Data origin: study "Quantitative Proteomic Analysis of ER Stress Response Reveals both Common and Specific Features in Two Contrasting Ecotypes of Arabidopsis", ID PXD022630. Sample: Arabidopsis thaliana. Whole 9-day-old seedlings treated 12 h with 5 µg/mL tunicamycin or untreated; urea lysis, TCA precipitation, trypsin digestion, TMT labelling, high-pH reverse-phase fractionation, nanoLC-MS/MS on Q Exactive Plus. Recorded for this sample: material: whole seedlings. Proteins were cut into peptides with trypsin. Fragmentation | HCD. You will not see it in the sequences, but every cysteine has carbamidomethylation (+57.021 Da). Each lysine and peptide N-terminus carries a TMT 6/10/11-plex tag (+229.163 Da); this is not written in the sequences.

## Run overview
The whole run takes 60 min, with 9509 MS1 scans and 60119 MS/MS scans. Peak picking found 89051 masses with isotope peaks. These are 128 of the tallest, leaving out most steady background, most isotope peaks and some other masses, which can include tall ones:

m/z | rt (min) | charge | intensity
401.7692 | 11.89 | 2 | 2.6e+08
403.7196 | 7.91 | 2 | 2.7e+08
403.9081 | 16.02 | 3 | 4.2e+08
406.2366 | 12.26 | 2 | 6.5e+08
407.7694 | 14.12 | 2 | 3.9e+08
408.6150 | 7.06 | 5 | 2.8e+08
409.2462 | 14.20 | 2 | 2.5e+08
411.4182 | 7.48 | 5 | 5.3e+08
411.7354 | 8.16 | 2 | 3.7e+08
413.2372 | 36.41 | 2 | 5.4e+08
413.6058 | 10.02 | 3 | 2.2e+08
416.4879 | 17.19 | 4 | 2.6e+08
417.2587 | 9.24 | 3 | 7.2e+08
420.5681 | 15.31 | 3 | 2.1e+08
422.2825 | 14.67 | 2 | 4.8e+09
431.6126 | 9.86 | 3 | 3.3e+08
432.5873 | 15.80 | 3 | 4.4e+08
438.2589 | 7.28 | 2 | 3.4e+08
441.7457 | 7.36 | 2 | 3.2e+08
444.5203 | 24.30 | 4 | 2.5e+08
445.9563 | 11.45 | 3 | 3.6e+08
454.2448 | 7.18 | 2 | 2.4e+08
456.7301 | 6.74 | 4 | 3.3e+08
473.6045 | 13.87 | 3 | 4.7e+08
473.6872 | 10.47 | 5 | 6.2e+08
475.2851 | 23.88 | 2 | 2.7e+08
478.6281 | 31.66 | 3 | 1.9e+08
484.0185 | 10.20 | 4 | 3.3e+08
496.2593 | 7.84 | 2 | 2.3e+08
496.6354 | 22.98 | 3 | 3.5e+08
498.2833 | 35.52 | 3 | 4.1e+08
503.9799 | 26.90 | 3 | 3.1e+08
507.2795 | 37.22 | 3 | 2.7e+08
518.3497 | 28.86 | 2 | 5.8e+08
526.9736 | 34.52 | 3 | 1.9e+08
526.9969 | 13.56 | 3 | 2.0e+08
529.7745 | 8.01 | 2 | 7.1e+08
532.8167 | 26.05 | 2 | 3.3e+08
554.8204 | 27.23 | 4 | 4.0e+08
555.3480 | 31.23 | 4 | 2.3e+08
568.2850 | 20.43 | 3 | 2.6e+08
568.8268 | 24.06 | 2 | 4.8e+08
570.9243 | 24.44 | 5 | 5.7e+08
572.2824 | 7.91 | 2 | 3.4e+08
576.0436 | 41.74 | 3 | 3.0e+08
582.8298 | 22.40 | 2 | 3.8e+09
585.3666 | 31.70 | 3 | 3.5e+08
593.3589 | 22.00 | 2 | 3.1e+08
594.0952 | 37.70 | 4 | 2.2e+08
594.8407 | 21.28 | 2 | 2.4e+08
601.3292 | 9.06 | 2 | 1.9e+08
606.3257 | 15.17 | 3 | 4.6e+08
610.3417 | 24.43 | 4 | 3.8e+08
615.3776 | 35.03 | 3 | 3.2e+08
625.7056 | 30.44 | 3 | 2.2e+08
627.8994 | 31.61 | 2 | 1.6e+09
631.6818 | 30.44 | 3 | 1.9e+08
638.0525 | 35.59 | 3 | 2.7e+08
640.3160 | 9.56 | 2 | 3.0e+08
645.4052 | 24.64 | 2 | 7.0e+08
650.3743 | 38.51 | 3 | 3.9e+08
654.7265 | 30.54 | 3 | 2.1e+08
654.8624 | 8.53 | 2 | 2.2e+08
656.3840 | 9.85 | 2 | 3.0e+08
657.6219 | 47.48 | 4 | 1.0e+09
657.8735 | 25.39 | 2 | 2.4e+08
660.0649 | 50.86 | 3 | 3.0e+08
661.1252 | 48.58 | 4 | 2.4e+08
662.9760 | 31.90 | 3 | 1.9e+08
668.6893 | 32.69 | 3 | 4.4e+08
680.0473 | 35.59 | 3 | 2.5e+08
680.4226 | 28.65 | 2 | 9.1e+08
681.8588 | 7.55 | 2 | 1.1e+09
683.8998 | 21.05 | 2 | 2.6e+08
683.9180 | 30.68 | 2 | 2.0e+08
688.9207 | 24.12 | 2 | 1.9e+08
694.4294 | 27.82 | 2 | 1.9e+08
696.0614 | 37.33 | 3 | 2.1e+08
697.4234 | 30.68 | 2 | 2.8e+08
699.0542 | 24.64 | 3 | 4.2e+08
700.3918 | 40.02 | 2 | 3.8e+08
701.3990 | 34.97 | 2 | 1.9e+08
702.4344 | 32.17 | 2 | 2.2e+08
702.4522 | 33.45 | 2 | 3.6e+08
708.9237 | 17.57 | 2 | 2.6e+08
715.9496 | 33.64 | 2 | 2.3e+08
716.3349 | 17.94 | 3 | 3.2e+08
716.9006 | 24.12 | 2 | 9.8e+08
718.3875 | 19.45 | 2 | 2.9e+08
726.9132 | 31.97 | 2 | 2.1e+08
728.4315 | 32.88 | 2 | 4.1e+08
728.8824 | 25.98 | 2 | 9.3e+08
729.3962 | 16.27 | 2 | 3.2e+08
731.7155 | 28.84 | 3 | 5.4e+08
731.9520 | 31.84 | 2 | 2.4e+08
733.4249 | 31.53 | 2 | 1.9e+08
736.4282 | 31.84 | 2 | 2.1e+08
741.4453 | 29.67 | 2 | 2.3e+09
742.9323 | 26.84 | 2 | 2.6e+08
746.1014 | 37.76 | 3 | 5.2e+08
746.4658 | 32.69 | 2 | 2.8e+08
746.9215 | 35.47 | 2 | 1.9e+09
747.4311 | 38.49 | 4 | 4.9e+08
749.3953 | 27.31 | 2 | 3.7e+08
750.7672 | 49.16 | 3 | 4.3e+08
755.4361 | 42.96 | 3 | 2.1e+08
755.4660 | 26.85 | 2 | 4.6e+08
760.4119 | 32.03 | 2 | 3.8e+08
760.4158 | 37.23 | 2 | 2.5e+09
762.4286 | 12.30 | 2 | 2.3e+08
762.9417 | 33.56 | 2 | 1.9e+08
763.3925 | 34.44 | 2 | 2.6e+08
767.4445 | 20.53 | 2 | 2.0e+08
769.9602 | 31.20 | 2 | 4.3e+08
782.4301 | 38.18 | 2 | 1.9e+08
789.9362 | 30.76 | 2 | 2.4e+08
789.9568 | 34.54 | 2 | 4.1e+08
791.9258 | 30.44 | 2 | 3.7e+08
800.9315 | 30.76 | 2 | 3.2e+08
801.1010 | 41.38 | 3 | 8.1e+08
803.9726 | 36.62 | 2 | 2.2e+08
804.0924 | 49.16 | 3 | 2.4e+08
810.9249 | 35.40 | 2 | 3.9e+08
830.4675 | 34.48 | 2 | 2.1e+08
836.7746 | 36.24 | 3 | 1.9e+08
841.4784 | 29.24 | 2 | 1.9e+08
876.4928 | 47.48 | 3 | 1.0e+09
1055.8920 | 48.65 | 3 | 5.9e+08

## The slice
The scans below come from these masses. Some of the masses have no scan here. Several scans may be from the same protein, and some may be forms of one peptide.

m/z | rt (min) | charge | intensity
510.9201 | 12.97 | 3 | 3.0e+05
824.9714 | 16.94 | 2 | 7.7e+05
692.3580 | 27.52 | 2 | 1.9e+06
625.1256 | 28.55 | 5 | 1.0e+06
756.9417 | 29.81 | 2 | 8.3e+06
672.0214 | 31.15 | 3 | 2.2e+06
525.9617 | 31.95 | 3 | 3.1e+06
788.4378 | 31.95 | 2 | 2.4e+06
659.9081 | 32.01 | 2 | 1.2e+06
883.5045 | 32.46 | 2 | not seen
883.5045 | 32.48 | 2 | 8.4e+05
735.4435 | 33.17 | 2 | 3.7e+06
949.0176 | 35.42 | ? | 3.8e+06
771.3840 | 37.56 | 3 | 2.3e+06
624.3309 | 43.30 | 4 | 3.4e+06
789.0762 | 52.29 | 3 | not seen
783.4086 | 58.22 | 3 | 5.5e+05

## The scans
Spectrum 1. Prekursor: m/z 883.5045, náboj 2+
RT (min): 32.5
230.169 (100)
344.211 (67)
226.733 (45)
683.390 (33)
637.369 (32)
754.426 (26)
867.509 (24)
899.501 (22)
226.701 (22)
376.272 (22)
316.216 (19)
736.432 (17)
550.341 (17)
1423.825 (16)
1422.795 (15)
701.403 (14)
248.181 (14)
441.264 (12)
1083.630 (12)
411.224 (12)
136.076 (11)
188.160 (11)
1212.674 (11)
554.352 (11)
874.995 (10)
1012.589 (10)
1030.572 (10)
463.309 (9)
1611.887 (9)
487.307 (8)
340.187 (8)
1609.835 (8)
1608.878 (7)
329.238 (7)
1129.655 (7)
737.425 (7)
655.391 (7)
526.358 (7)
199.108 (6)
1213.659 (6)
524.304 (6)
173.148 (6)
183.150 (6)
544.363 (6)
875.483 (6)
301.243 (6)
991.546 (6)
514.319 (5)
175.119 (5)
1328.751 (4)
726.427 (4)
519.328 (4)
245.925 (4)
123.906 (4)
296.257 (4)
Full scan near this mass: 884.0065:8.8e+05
Likeliest peptide: NPIEAIYVSSSK
Est. probability: 0.99
Fragment matches:
  376.27 y1+
  463.31 y2+
  550.34 y3+
  637.37 y4+
  736.43 y5+
  899.50 y6+
  1012.59 y7+
  1083.63 y8+
  1212.67 y9+
  1422.80 y11+
  344.21 b1+
  441.26 b2+
  554.35 b3+
  683.39 b4+
  754.43 b5+
  867.51 b6+
  1030.57 b7+
  1129.66 b8+
  316.22 a1+
  526.36 a3+
  655.39 a4+
  726.43 a5+
  875.00 precursor-NH3++
  340.19 int(PIE)
  411.22 int(PIEA)
  524.30 int(PIEAI)
  136.08 Imm-Y
  230.17 intact tag
  737.43 y5+ 13C
  875.48 precursor-NH3++ 13C
  1213.66 y9+ 13C

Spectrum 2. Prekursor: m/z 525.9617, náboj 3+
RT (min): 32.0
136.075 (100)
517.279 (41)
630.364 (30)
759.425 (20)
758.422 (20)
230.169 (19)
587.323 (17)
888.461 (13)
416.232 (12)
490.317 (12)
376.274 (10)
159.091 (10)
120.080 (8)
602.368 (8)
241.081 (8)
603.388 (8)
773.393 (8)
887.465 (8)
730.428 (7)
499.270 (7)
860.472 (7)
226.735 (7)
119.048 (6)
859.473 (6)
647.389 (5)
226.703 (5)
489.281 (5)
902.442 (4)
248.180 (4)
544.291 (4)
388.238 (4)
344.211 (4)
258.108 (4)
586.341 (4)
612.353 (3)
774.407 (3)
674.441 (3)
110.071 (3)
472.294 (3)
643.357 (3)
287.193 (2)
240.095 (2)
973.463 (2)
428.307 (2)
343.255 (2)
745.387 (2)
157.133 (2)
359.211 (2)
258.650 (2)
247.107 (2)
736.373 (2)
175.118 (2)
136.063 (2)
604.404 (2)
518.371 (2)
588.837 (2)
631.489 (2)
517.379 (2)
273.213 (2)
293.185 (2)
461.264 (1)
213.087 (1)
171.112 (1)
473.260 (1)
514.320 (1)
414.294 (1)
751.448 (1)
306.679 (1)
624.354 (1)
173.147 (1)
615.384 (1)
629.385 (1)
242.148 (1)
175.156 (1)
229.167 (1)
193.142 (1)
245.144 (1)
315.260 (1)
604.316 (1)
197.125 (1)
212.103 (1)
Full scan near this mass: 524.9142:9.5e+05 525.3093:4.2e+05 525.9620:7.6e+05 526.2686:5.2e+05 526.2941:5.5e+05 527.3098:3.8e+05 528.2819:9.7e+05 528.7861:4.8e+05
Likeliest peptide: EIDWEALNK
Est. probability: 0.99
Fragment matches:
  376.27 y1+
  490.32 y2+
  674.44 y4+
  359.21 b1+
  472.29 b2+
  587.32 b3+
  773.39 b4+
  902.44 b5+
  159.09 Imm-W
  230.17 intact tag
  774.41 b4+ 13C

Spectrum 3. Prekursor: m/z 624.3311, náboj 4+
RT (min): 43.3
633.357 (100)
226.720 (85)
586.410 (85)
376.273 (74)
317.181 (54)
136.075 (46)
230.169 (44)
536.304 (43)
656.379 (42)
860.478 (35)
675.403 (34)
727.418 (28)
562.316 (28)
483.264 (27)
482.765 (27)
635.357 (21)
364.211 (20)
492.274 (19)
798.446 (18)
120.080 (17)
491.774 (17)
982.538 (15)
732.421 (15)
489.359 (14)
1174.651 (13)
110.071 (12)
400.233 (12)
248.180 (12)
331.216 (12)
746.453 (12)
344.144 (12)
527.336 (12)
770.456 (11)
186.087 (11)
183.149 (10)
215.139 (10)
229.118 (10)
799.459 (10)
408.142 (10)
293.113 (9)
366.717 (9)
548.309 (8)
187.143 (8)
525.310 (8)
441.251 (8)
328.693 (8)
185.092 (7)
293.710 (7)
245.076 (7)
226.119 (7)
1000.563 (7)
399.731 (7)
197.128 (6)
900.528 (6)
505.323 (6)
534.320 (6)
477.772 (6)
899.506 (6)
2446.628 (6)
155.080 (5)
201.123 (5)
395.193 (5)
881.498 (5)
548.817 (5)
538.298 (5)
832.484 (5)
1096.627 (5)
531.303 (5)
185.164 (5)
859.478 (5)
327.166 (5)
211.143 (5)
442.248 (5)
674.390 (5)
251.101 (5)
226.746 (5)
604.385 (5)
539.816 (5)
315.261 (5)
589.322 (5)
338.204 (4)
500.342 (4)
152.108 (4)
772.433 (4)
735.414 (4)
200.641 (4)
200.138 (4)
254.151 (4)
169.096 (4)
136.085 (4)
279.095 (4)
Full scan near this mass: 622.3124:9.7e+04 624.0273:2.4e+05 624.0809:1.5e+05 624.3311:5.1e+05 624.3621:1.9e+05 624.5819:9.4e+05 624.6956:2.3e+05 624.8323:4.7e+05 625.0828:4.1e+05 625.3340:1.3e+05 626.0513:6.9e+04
Likeliest peptide: TPVEAATTIVEDYELPCK
Est. probability: 0.99
Fragment matches:
  376.27 y1+
  536.30 y2+
  633.36 y3+
  317.18 y3++
  331.22 b1+
  527.34 b3+
  656.38 b4+
  727.42 b5+
  798.45 b6+
  899.51 b7+
  881.50 b7-H2O+
  982.54 b8-H2O+
  770.46 a6+
  344.14 int(VED)
  408.14 int(EDY)
  136.08 Imm-Y
  230.17 intact tag
  799.46 b6+ 13C
Probably mixed in: GFGALGQLSNIPLK (3+, m/z 625.05): y2+ 489.36, b4+ 562.32, y3+ 586.41, b5+ 675.40, b6+ 732.42, b7+ 860.48, b10+ 1174.65

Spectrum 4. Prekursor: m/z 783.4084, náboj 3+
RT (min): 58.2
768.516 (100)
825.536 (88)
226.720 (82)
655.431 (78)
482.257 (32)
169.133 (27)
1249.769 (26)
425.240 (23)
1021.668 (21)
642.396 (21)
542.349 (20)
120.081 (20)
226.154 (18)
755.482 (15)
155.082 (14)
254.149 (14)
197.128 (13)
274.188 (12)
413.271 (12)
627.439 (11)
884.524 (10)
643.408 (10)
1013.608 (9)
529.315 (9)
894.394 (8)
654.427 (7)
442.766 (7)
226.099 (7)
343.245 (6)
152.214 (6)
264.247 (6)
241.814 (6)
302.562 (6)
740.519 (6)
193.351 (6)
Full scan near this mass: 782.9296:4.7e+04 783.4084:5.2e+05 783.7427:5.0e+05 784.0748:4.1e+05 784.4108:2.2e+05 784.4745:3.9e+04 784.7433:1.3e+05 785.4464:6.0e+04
Likeliest peptide: AVEILEQLVETGSETMDVR
Est. probability: 0.90
Fragment matches:
  274.19 y2+
  894.39 y8+
  529.32 b3+
  642.40 b4+
  755.48 b5+
  884.52 b6+
  643.41 b4+ 13C

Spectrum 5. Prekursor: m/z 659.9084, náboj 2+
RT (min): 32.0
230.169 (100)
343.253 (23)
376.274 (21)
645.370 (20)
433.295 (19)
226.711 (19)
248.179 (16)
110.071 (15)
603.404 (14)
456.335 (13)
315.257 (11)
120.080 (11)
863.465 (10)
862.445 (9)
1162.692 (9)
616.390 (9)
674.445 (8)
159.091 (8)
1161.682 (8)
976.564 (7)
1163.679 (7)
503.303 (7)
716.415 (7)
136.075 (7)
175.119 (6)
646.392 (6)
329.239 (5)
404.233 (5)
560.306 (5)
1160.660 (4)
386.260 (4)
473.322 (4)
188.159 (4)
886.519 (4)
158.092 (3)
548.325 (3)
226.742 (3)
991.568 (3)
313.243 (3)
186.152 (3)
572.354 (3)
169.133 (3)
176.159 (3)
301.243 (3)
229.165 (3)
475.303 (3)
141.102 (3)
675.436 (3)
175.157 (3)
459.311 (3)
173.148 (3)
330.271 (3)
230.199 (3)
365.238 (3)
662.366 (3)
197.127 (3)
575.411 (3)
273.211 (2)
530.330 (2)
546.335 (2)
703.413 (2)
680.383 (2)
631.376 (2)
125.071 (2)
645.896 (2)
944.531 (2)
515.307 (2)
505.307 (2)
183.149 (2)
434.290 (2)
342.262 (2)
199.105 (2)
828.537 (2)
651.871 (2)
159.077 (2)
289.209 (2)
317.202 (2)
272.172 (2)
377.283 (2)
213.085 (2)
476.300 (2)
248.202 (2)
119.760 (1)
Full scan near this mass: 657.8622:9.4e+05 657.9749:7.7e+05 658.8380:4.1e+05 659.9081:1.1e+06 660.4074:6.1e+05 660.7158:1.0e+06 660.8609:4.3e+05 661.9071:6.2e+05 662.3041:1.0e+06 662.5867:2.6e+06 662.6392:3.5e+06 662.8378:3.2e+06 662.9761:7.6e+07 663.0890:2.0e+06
Likeliest peptide: ILFAPDGK
Est. probability: 0.99
Fragment matches:
  376.27 y1+
  433.30 y2+
  548.33 y3+
  645.37 y4+
  716.42 y5+
  976.56 y7+
  343.25 b1+
  456.34 b2+
  603.40 b3+
  674.45 b4+
  886.52 b6+
  315.26 a1+
  575.41 a3+
  120.08 Imm-F
  230.17 intact tag
  377.28 y1+ 13C
  434.29 y2+ 13C

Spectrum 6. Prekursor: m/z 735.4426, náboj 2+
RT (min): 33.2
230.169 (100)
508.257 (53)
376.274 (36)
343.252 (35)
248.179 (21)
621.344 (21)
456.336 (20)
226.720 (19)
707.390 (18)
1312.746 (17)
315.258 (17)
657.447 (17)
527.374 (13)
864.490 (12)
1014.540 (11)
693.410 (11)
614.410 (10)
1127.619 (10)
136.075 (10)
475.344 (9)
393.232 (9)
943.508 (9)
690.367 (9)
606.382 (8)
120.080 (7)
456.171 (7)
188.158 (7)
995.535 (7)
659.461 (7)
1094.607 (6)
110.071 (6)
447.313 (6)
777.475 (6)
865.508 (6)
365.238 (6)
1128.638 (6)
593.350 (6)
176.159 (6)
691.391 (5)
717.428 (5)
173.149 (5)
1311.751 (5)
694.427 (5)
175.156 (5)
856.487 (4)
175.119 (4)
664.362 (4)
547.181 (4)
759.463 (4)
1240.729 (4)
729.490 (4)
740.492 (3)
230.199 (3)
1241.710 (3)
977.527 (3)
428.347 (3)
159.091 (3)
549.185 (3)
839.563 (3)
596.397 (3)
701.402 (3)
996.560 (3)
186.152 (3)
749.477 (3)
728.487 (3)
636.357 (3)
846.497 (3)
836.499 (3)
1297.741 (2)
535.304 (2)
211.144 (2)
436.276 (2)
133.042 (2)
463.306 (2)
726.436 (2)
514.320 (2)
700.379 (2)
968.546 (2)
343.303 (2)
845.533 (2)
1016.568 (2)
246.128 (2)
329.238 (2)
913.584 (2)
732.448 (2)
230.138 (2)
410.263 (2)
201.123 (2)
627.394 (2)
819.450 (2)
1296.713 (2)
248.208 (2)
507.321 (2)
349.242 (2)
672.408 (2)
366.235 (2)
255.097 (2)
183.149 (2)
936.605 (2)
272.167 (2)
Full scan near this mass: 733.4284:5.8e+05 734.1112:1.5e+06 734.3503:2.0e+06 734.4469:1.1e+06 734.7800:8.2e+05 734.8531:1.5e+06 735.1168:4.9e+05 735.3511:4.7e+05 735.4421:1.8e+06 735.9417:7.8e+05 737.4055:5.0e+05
Likeliest peptide: LLASYSMVK
Est. probability: 0.99
Fragment matches:
  376.27 y1+
  475.34 y2+
  606.38 y3+
  693.41 y4+
  856.49 y5+
  943.51 y6+
  1014.54 y7+
  1127.62 y8+
  343.25 b1+
  456.34 b2+
  527.37 b3+
  614.41 b4+
  777.48 b5+
  864.49 b6+
  995.54 b7+
  1094.61 b8+
  596.40 b4-H2O+
  759.46 b5-H2O+
  846.50 b6-H2O+
  977.53 b7-H2O+
  315.26 a1+
  428.35 a2+
  749.48 a5+
  836.50 a6+
  726.44 precursor-H2O++
  136.08 Imm-Y
  230.17 intact tag
  865.51 b6+ 13C
  1128.64 y8+ 13C

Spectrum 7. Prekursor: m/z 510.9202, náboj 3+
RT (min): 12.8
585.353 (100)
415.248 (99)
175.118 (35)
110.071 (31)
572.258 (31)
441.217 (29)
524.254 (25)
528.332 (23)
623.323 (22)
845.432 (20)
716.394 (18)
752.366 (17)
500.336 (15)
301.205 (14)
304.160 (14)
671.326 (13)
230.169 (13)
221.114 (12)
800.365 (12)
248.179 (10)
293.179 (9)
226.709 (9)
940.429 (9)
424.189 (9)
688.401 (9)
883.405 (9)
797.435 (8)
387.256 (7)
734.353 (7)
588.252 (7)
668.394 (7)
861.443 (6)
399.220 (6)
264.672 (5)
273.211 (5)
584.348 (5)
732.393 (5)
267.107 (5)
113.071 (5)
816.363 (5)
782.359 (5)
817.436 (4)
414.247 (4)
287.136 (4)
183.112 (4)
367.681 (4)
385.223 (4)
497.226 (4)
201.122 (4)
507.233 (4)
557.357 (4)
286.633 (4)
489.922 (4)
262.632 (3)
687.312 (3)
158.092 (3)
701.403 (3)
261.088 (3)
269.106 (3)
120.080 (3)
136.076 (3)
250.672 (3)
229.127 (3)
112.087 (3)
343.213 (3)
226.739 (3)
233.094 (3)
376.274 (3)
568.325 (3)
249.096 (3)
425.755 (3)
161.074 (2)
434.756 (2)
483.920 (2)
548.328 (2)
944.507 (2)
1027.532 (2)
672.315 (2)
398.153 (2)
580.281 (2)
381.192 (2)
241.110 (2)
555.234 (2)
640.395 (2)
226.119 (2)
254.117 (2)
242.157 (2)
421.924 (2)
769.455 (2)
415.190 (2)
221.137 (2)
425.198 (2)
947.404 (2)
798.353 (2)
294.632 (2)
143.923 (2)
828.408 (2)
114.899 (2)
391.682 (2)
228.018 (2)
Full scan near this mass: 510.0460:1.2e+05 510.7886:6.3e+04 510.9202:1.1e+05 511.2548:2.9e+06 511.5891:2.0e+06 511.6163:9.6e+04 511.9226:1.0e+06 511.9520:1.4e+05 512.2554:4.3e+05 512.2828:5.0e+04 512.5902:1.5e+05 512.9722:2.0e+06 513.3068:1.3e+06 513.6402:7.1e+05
Likeliest peptide: unidentified

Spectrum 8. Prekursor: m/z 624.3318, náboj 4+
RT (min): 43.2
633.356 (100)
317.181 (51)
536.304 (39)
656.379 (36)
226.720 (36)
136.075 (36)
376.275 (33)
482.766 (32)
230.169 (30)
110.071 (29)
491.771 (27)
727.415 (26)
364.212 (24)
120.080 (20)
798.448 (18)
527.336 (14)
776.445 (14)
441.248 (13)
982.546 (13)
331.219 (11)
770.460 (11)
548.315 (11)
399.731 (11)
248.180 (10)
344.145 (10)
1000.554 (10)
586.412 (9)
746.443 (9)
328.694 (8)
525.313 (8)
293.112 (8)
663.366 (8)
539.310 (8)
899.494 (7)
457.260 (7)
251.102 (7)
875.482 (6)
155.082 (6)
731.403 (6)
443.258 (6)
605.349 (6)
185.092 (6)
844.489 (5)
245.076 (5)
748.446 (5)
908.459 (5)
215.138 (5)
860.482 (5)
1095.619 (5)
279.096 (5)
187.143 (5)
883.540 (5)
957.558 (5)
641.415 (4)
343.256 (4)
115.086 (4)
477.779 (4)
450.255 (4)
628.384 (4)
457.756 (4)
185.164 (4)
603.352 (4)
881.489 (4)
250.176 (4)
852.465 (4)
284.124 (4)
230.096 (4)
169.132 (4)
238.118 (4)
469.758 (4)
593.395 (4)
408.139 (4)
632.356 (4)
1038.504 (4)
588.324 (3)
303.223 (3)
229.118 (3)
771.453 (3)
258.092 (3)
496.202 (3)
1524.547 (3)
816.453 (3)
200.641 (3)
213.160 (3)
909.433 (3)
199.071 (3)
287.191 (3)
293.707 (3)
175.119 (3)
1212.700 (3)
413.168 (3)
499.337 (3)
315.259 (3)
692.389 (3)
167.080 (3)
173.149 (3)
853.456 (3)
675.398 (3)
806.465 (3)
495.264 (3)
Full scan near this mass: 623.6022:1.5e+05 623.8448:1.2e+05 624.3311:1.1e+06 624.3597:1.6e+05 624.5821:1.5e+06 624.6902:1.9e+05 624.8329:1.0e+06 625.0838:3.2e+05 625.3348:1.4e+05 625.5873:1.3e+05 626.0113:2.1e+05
The same precursor as scan 3 and at about the same time. The peaks in common include scan 3's b4+, b5+, b6+, b7+, y1+, y2+, y3+ and y3++.
Likeliest peptide: TPVEAATTIVEDYELPCK
Est. probability: 0.99
Fragment matches:
  376.28 y1+
  536.30 y2+
  633.36 y3+
  317.18 y3++
  746.44 y4+
  875.48 y5+
  331.22 b1+
  527.34 b3+
  656.38 b4+
  727.42 b5+
  798.45 b6+
  899.49 b7+
  1000.55 b8+
  1212.70 b10+
  881.49 b7-H2O+
  982.55 b8-H2O+
  1095.62 b9-H2O+
  303.22 a1+
  499.34 a3+
  628.38 a4+
  770.46 a6+
  185.16 int(IV-CO)
  187.14 int(TI-CO)
  213.16 int(IV)
  215.14 int(TI)
  229.12 int(VE)
  230.10 int(PC-CO)
  245.08 int(ED)
  251.10 int(DY-CO)
  258.09 int(PC)
  279.10 int(DY)
  293.11 int(YE)
  344.15 int(VED)
  408.14 int(EDY)
  136.08 Imm-Y
  230.17 intact tag
  771.45 a6+ 13C
Probably mixed in: TQFGLHLLQVLSER (3+, m/z 624.02): y1+ 175.12, y5+ 603.35, b4+ 663.37, y6+ 731.40, b5+ 776.45, y7+ 844.49, y8+ 957.56

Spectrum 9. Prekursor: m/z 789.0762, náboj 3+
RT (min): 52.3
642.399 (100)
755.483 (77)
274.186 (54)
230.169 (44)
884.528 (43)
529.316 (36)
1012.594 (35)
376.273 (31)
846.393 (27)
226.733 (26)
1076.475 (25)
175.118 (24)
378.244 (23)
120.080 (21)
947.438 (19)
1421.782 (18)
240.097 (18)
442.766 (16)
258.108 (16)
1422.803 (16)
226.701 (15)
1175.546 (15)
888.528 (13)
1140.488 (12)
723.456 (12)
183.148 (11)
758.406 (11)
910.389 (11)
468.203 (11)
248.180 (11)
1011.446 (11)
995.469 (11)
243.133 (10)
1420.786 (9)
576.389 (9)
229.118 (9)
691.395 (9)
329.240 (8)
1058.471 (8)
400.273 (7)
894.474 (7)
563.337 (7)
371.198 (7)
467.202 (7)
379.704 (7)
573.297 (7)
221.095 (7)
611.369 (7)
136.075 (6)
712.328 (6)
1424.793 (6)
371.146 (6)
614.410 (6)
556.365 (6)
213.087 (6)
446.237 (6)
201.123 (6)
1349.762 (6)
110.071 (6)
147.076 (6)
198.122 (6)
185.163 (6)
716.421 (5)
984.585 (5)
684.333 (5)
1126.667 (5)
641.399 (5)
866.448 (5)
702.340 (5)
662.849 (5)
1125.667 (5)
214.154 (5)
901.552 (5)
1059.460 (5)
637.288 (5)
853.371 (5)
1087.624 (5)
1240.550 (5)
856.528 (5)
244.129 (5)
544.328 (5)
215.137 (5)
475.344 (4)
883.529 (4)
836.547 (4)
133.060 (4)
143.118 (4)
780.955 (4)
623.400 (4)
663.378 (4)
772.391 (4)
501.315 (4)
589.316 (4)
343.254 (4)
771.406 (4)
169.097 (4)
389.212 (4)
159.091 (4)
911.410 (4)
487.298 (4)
Likeliest peptide: AVEILEQLVETGSETM[+15.9949]DVR with an M+1 precursor
Est. probability: 0.99
Fragment matches:
  175.12 y1+
  274.19 y2+
  389.21 y3+
  637.29 y5+
  853.37 y7+
  910.39 y8+
  1011.45 y9+
  1140.49 y10+
  400.27 b2+
  529.32 b3+
  642.40 b4+
  755.48 b5+
  884.53 b6+
  1012.59 b7+
  1125.67 b8+
  371.20 y3-H2O+
  573.30 y5-CH4SO+
  702.34 y6-CH4SO+
  846.39 y8-CH4SO+
  947.44 y9-CH4SO+
  1076.48 y10-CH4SO+
  1175.55 y11-CH4SO+
  501.32 a3+
  614.41 a4+
  856.53 a6+
  984.59 a7+
  230.17 intact tag
  1126.67 b8+ 13C

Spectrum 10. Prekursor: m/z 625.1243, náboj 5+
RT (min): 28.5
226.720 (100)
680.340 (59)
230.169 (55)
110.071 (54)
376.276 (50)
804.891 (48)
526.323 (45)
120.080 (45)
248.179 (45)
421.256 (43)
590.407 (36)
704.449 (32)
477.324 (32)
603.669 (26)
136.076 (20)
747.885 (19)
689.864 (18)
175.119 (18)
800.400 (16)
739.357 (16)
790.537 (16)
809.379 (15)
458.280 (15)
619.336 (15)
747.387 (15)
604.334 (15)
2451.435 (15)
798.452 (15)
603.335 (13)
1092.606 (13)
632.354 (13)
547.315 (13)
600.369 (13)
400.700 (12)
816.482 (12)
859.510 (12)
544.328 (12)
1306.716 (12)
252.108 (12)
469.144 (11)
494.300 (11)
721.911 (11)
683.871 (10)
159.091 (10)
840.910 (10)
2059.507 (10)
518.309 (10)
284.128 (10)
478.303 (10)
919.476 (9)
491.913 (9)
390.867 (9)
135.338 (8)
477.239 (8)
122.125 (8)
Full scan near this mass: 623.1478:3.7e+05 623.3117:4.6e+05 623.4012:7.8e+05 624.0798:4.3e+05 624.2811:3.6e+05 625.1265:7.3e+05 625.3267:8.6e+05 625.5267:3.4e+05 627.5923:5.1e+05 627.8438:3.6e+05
Likeliest peptide: FTSDEPKDDDANEFPIHNLTK with an M+1 precursor
Est. probability: 0.85
Next best: FTSDEPKDDDAN[+0.9840]EFPIHNLTK (0.15)
Fragment matches (first sequence):
  376.28 y1+
  477.32 y2+
  590.41 y3+
  704.45 y4+
  421.26 y5++
  526.32 y7++
  680.34 b4+
  809.38 b5+
  632.35 b7++
  689.86 b8++
  747.39 b9++
  804.89 b10++
  547.32 b3-H2O+
  252.11 int(HN)
  800.40 int(PKDDD)
  110.07 Imm-H
  120.08 Imm-F
  230.17 intact tag
  747.89 b9++ 13C

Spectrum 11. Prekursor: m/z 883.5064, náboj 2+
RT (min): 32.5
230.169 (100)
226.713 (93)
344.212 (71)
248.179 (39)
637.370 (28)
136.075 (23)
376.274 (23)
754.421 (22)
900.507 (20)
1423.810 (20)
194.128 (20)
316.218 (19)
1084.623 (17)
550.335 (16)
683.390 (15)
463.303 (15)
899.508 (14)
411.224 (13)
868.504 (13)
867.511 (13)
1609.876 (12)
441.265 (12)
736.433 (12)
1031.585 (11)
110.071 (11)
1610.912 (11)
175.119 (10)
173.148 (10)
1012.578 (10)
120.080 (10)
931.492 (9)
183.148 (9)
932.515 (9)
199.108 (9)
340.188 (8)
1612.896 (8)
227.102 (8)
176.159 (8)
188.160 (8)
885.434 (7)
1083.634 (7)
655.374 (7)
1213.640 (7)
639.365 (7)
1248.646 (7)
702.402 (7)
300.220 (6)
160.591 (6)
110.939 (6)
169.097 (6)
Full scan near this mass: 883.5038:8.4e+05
The same precursor as scan 1 and at about the same time. Shared peaks include scan 1's y1+, y2+, y3+, y4+, y5+, y6+, y7+ and y8+.
Likeliest peptide: NPIEAIYVSSSK
Est. probability: 0.99
Fragment matches:
  376.27 y1+
  463.30 y2+
  550.34 y3+
  637.37 y4+
  736.43 y5+
  899.51 y6+
  1012.58 y7+
  1083.63 y8+
  344.21 b1+
  441.27 b2+
  683.39 b4+
  754.42 b5+
  867.51 b6+
  316.22 a1+
  340.19 int(PIE)
  411.22 int(PIEA)
  136.08 Imm-Y
  230.17 intact tag
  868.50 b6+ 13C

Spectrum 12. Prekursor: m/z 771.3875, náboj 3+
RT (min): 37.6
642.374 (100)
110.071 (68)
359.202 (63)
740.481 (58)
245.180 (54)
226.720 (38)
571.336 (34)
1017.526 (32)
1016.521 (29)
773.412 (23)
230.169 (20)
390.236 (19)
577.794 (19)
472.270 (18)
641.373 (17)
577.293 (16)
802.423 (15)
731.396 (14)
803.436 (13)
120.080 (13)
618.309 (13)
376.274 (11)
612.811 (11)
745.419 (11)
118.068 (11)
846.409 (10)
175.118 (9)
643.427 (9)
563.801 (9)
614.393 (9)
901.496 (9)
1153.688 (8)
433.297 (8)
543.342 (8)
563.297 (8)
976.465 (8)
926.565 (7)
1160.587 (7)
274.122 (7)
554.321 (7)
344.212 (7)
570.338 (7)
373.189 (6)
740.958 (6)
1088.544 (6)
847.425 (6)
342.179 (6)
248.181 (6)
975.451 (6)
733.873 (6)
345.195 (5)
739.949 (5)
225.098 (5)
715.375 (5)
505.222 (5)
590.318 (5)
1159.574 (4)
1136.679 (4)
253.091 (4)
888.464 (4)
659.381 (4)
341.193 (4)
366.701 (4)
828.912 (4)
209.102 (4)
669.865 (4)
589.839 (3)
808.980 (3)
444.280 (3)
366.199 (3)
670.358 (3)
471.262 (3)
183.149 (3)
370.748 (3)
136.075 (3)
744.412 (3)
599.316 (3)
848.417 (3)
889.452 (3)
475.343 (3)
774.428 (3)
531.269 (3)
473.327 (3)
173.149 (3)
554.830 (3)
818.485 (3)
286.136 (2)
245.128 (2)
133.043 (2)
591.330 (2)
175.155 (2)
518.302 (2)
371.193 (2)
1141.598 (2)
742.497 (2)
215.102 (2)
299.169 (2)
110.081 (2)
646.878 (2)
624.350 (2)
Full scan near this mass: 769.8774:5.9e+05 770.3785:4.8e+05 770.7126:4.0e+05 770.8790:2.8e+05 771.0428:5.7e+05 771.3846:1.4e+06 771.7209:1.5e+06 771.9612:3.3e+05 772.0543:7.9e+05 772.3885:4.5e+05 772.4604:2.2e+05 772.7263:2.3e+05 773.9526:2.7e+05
Likeliest peptide: DCLLAVDHAIEMGIADPSR
Est. probability: 0.99
Fragment matches:
  175.12 y1+
  359.20 y3+
  715.38 y7+
  846.41 y8+
  975.45 y9+
  1088.54 y10+
  1159.57 y11+
  345.20 b1+
  505.22 b2+
  618.31 b3+
  731.40 b4+
  802.42 b5+
  901.50 b6+
  1016.52 b7+
  577.29 b8++
  612.81 b9++
  733.87 b11++
  341.19 y3-H2O+
  342.18 y3-NH3+
  590.32 a3+
  774.43 a5+
  286.14 int(AVD)
  373.19 int(MGIA)
  110.07 Imm-H
  133.04 Imm-C(cam)
  230.17 intact tag
  577.79 b8++ 13C
  591.33 a3+ 13C
  803.44 b5+ 13C
  847.43 y8+ 13C
  848.42 y8+ 13C2
  1017.53 b7+ 13C

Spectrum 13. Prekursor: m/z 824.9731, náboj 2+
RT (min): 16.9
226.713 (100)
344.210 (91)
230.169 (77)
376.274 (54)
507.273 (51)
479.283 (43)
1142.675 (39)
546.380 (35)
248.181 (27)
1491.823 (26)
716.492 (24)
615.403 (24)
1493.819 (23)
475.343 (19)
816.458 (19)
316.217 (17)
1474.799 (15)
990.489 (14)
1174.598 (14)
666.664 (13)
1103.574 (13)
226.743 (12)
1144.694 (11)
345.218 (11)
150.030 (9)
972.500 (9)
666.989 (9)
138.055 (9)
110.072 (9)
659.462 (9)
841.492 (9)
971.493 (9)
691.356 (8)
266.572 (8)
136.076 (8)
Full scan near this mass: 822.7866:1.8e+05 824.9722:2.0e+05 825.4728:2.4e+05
Likeliest peptide: NYPSNQGLAVK
Est. probability: 0.99
Fragment matches:
  376.27 y1+
  475.34 y2+
  546.38 y3+
  659.46 y4+
  716.49 y5+
  1142.68 y9+
  344.21 b1+
  507.27 b2+
  691.36 b4+
  990.49 b7+
  1103.57 b8+
  1174.60 b9+
  316.22 a1+
  479.28 a2+
  816.46 precursor-NH3++
  136.08 Imm-Y
  230.17 intact tag
  345.22 b1+ 13C

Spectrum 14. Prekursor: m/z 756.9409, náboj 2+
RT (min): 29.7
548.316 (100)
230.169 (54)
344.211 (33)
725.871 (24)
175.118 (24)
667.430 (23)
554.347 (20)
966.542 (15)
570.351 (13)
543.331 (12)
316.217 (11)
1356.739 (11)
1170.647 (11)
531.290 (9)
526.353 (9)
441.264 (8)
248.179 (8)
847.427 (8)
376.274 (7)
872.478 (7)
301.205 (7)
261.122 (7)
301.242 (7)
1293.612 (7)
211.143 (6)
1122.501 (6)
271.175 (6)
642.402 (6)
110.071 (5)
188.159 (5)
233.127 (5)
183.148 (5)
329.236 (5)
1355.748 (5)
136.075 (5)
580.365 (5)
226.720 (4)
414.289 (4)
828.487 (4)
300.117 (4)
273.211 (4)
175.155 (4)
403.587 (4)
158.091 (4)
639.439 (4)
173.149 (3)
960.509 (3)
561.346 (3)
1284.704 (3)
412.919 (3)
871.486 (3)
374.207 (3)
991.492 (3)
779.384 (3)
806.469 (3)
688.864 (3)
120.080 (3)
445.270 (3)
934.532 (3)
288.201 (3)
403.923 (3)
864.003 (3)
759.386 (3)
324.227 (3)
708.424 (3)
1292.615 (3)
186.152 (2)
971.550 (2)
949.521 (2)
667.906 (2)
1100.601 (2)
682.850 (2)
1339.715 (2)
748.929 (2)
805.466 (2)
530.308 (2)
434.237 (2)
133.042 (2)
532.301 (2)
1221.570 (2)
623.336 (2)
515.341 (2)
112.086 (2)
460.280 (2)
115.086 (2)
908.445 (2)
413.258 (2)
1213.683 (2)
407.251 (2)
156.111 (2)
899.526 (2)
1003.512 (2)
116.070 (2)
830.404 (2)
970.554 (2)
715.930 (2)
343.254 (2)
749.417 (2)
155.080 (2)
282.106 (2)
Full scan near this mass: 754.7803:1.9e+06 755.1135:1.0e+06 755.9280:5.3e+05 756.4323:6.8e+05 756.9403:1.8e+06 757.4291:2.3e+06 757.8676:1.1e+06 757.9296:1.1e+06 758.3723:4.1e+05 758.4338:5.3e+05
Likeliest peptide: ALEVYQGFK
Est. probability: 0.90
Fragment matches:
  376.27 y1+
  580.37 y3+
  708.42 y4+
  871.49 y5+
  970.55 y6+
  301.21 b1+
  414.29 b2+
  543.33 b3+
  642.40 b4+
  805.47 b5+
  273.21 a1+
  515.34 a3+
  120.08 Imm-F
  136.08 Imm-Y
  230.17 intact tag

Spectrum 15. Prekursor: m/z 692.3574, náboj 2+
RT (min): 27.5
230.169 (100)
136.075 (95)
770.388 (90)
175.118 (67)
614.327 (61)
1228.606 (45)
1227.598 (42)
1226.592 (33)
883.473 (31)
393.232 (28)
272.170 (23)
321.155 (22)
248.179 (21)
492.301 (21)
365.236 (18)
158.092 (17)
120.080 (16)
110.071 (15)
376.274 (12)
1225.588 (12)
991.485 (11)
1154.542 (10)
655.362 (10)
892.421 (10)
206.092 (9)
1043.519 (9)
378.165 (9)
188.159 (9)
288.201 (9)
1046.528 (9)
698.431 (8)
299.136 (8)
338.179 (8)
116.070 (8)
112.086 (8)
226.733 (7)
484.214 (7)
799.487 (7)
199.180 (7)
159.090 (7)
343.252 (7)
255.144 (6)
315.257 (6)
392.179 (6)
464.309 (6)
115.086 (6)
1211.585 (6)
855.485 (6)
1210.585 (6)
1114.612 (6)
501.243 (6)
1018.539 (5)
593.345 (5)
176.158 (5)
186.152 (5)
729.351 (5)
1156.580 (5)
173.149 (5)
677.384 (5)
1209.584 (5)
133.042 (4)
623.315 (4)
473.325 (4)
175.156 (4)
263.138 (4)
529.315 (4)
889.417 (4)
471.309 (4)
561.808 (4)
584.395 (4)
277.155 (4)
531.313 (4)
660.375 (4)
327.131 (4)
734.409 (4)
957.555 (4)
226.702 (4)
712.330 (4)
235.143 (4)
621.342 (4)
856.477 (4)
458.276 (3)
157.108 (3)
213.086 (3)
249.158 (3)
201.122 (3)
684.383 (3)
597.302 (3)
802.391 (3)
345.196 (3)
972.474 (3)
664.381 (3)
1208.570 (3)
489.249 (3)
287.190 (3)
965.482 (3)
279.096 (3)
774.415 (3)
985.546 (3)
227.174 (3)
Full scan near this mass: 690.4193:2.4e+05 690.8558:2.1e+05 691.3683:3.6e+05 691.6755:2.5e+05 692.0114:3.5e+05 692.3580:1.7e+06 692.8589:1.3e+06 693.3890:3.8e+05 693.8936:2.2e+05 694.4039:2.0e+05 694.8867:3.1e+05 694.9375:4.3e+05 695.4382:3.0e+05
Likeliest peptide: YVYDLYYR
Est. probability: 0.99
Fragment matches:
  175.12 y1+
  338.18 y2+
  501.24 y3+
  614.33 y4+
  729.35 y5+
  892.42 y6+
  991.49 y7+
  393.23 b1+
  492.30 b2+
  655.36 b3+
  770.39 b4+
  883.47 b5+
  1046.53 b6+
  157.11 y1-H2O+
  158.09 y1-NH3+
  321.16 y2-NH3+
  484.21 y3-NH3+
  597.30 y4-NH3+
  712.33 y5-NH3+
  365.24 a1+
  464.31 a2+
  855.49 a5+
  1018.54 a6+
  235.14 int(VY-CO)
  249.16 int(LY-CO)
  263.14 int(VY)
  277.16 int(LY)
  279.10 int(YD)
  299.14 int(YY-CO)
  327.13 int(YY)
  378.17 int(VYD)
  392.18 int(YDL)
  112.09 Imm-R-NH3
  136.08 Imm-Y
  230.17 intact tag
  856.48 a5+ 13C

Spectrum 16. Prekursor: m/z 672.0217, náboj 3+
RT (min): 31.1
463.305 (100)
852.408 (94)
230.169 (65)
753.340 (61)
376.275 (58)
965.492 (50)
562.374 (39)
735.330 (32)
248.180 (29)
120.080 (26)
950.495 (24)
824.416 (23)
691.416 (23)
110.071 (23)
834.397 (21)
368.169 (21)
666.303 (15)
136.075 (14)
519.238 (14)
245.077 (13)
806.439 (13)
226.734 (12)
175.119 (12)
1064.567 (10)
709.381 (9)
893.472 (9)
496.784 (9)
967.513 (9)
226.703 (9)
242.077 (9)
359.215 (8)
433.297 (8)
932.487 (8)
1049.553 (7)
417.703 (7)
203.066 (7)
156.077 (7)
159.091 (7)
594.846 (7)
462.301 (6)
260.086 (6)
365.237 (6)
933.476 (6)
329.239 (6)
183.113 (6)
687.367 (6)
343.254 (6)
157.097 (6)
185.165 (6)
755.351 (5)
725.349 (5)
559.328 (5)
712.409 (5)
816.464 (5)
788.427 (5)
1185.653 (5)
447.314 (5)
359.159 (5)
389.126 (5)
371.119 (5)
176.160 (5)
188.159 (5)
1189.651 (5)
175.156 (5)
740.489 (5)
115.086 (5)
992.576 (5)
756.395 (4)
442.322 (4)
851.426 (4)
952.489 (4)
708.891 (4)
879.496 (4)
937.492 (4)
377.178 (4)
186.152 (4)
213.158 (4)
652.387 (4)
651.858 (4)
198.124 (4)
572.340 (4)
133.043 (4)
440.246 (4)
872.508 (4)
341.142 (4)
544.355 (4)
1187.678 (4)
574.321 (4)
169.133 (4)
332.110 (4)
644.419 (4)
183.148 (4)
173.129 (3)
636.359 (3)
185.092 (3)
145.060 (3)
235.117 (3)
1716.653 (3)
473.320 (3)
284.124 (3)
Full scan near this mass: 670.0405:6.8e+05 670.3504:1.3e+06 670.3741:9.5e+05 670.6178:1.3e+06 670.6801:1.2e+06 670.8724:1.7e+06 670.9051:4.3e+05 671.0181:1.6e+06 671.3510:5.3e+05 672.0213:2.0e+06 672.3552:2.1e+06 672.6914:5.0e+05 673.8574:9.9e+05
Likeliest peptide: ECFSVIVGSDEVSK
Est. probability: 0.99
Fragment matches:
  376.28 y1+
  463.31 y2+
  562.37 y3+
  691.42 y4+
  806.44 y5+
  893.47 y6+
  950.50 y7+
  1049.55 y8+
  519.24 b2+
  666.30 b3+
  753.34 b4+
  852.41 b5+
  965.49 b6+
  1064.57 b7+
  544.36 y3-H2O+
  788.43 y5-H2O+
  932.49 y7-H2O+
  933.48 y7-NH3+
  735.33 b4-H2O+
  834.40 b5-H2O+
  725.35 a4+
  824.42 a5+
  937.49 a6+
  145.06 int(GS)
  157.10 int(VG)
  185.17 int(VI-CO)
  203.07 int(SD)
  213.16 int(VI)
  242.08 int(GSD-H2O)
  245.08 int(DE)
  260.09 int(GSD)
  332.11 int(SDE)
  359.16 int(VGSD)
  389.13 int(GSDE)
  120.08 Imm-F
  133.04 Imm-C(cam)
  230.17 intact tag

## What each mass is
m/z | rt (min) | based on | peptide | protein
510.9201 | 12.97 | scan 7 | unassigned | -
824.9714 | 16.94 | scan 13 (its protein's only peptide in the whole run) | NYPSNQGLAVK | ECH2 (rests on one peptide)
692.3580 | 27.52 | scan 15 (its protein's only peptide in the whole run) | YVYDLYYR | hypothetical protein (A0A384L3G1) (rests on one peptide)
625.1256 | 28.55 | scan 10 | FTSDEPKDDDANEFPIHNLTK with an M+1 precursor | AARE
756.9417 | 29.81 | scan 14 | ALEVYQGFK | IGMT2 (or a close relative)
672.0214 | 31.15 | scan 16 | ECFSVIVGSDEVSK | FHY
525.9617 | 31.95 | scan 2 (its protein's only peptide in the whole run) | EIDWEALNK | OVA3 (rests on one peptide)
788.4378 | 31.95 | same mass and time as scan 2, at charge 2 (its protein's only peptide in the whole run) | EIDWEALNK | OVA3 (rests on one peptide)
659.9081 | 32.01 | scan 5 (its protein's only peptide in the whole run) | ILFAPDGK | Elongation factor-like 1 (A0A654F9U8) (rests on one peptide)
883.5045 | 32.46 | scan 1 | NPIEAIYVSSSK | AARE
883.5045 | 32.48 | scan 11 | NPIEAIYVSSSK | AARE
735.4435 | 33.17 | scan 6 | LLASYSMVK | IGMT2 (or a close relative)
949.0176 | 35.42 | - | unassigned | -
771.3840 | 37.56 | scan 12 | DCLLAVDHAIEMGIADPSR | AARE
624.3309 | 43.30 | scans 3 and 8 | TPVEAATTIVEDYELPCK | FHY
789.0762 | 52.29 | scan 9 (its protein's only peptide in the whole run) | AVEILEQLVETGSETM[+15.9949]DVR with an M+1 precursor | CCT8 (rests on one peptide)
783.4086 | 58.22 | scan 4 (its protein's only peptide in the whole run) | AVEILEQLVETGSETMDVR | CCT8 (rests on one peptide)

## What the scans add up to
- Scans 1, 10, 11 and 12: 3 peptides of Acylamino-acid-releasing enzyme (AARE, Q84LM4). These scans cover residues 287-307, 512-523 and 593-611 of its 764 residues.
- Scans 3, 8 and 16: 2 peptides of Bifunctional riboflavin kinase/FMN phosphatase (FHY, Q84MD8). These scans cover residues 56-73 and 135-148 of its 379 residues.
- Scans 6 and 14: 2 peptides of Indole glucosinolate O-methyltransferase 2 (IGMT2, Q9LPU7). These scans cover residues 93-101 and 200-208 of its 373 residues. Each could also come from a close relative.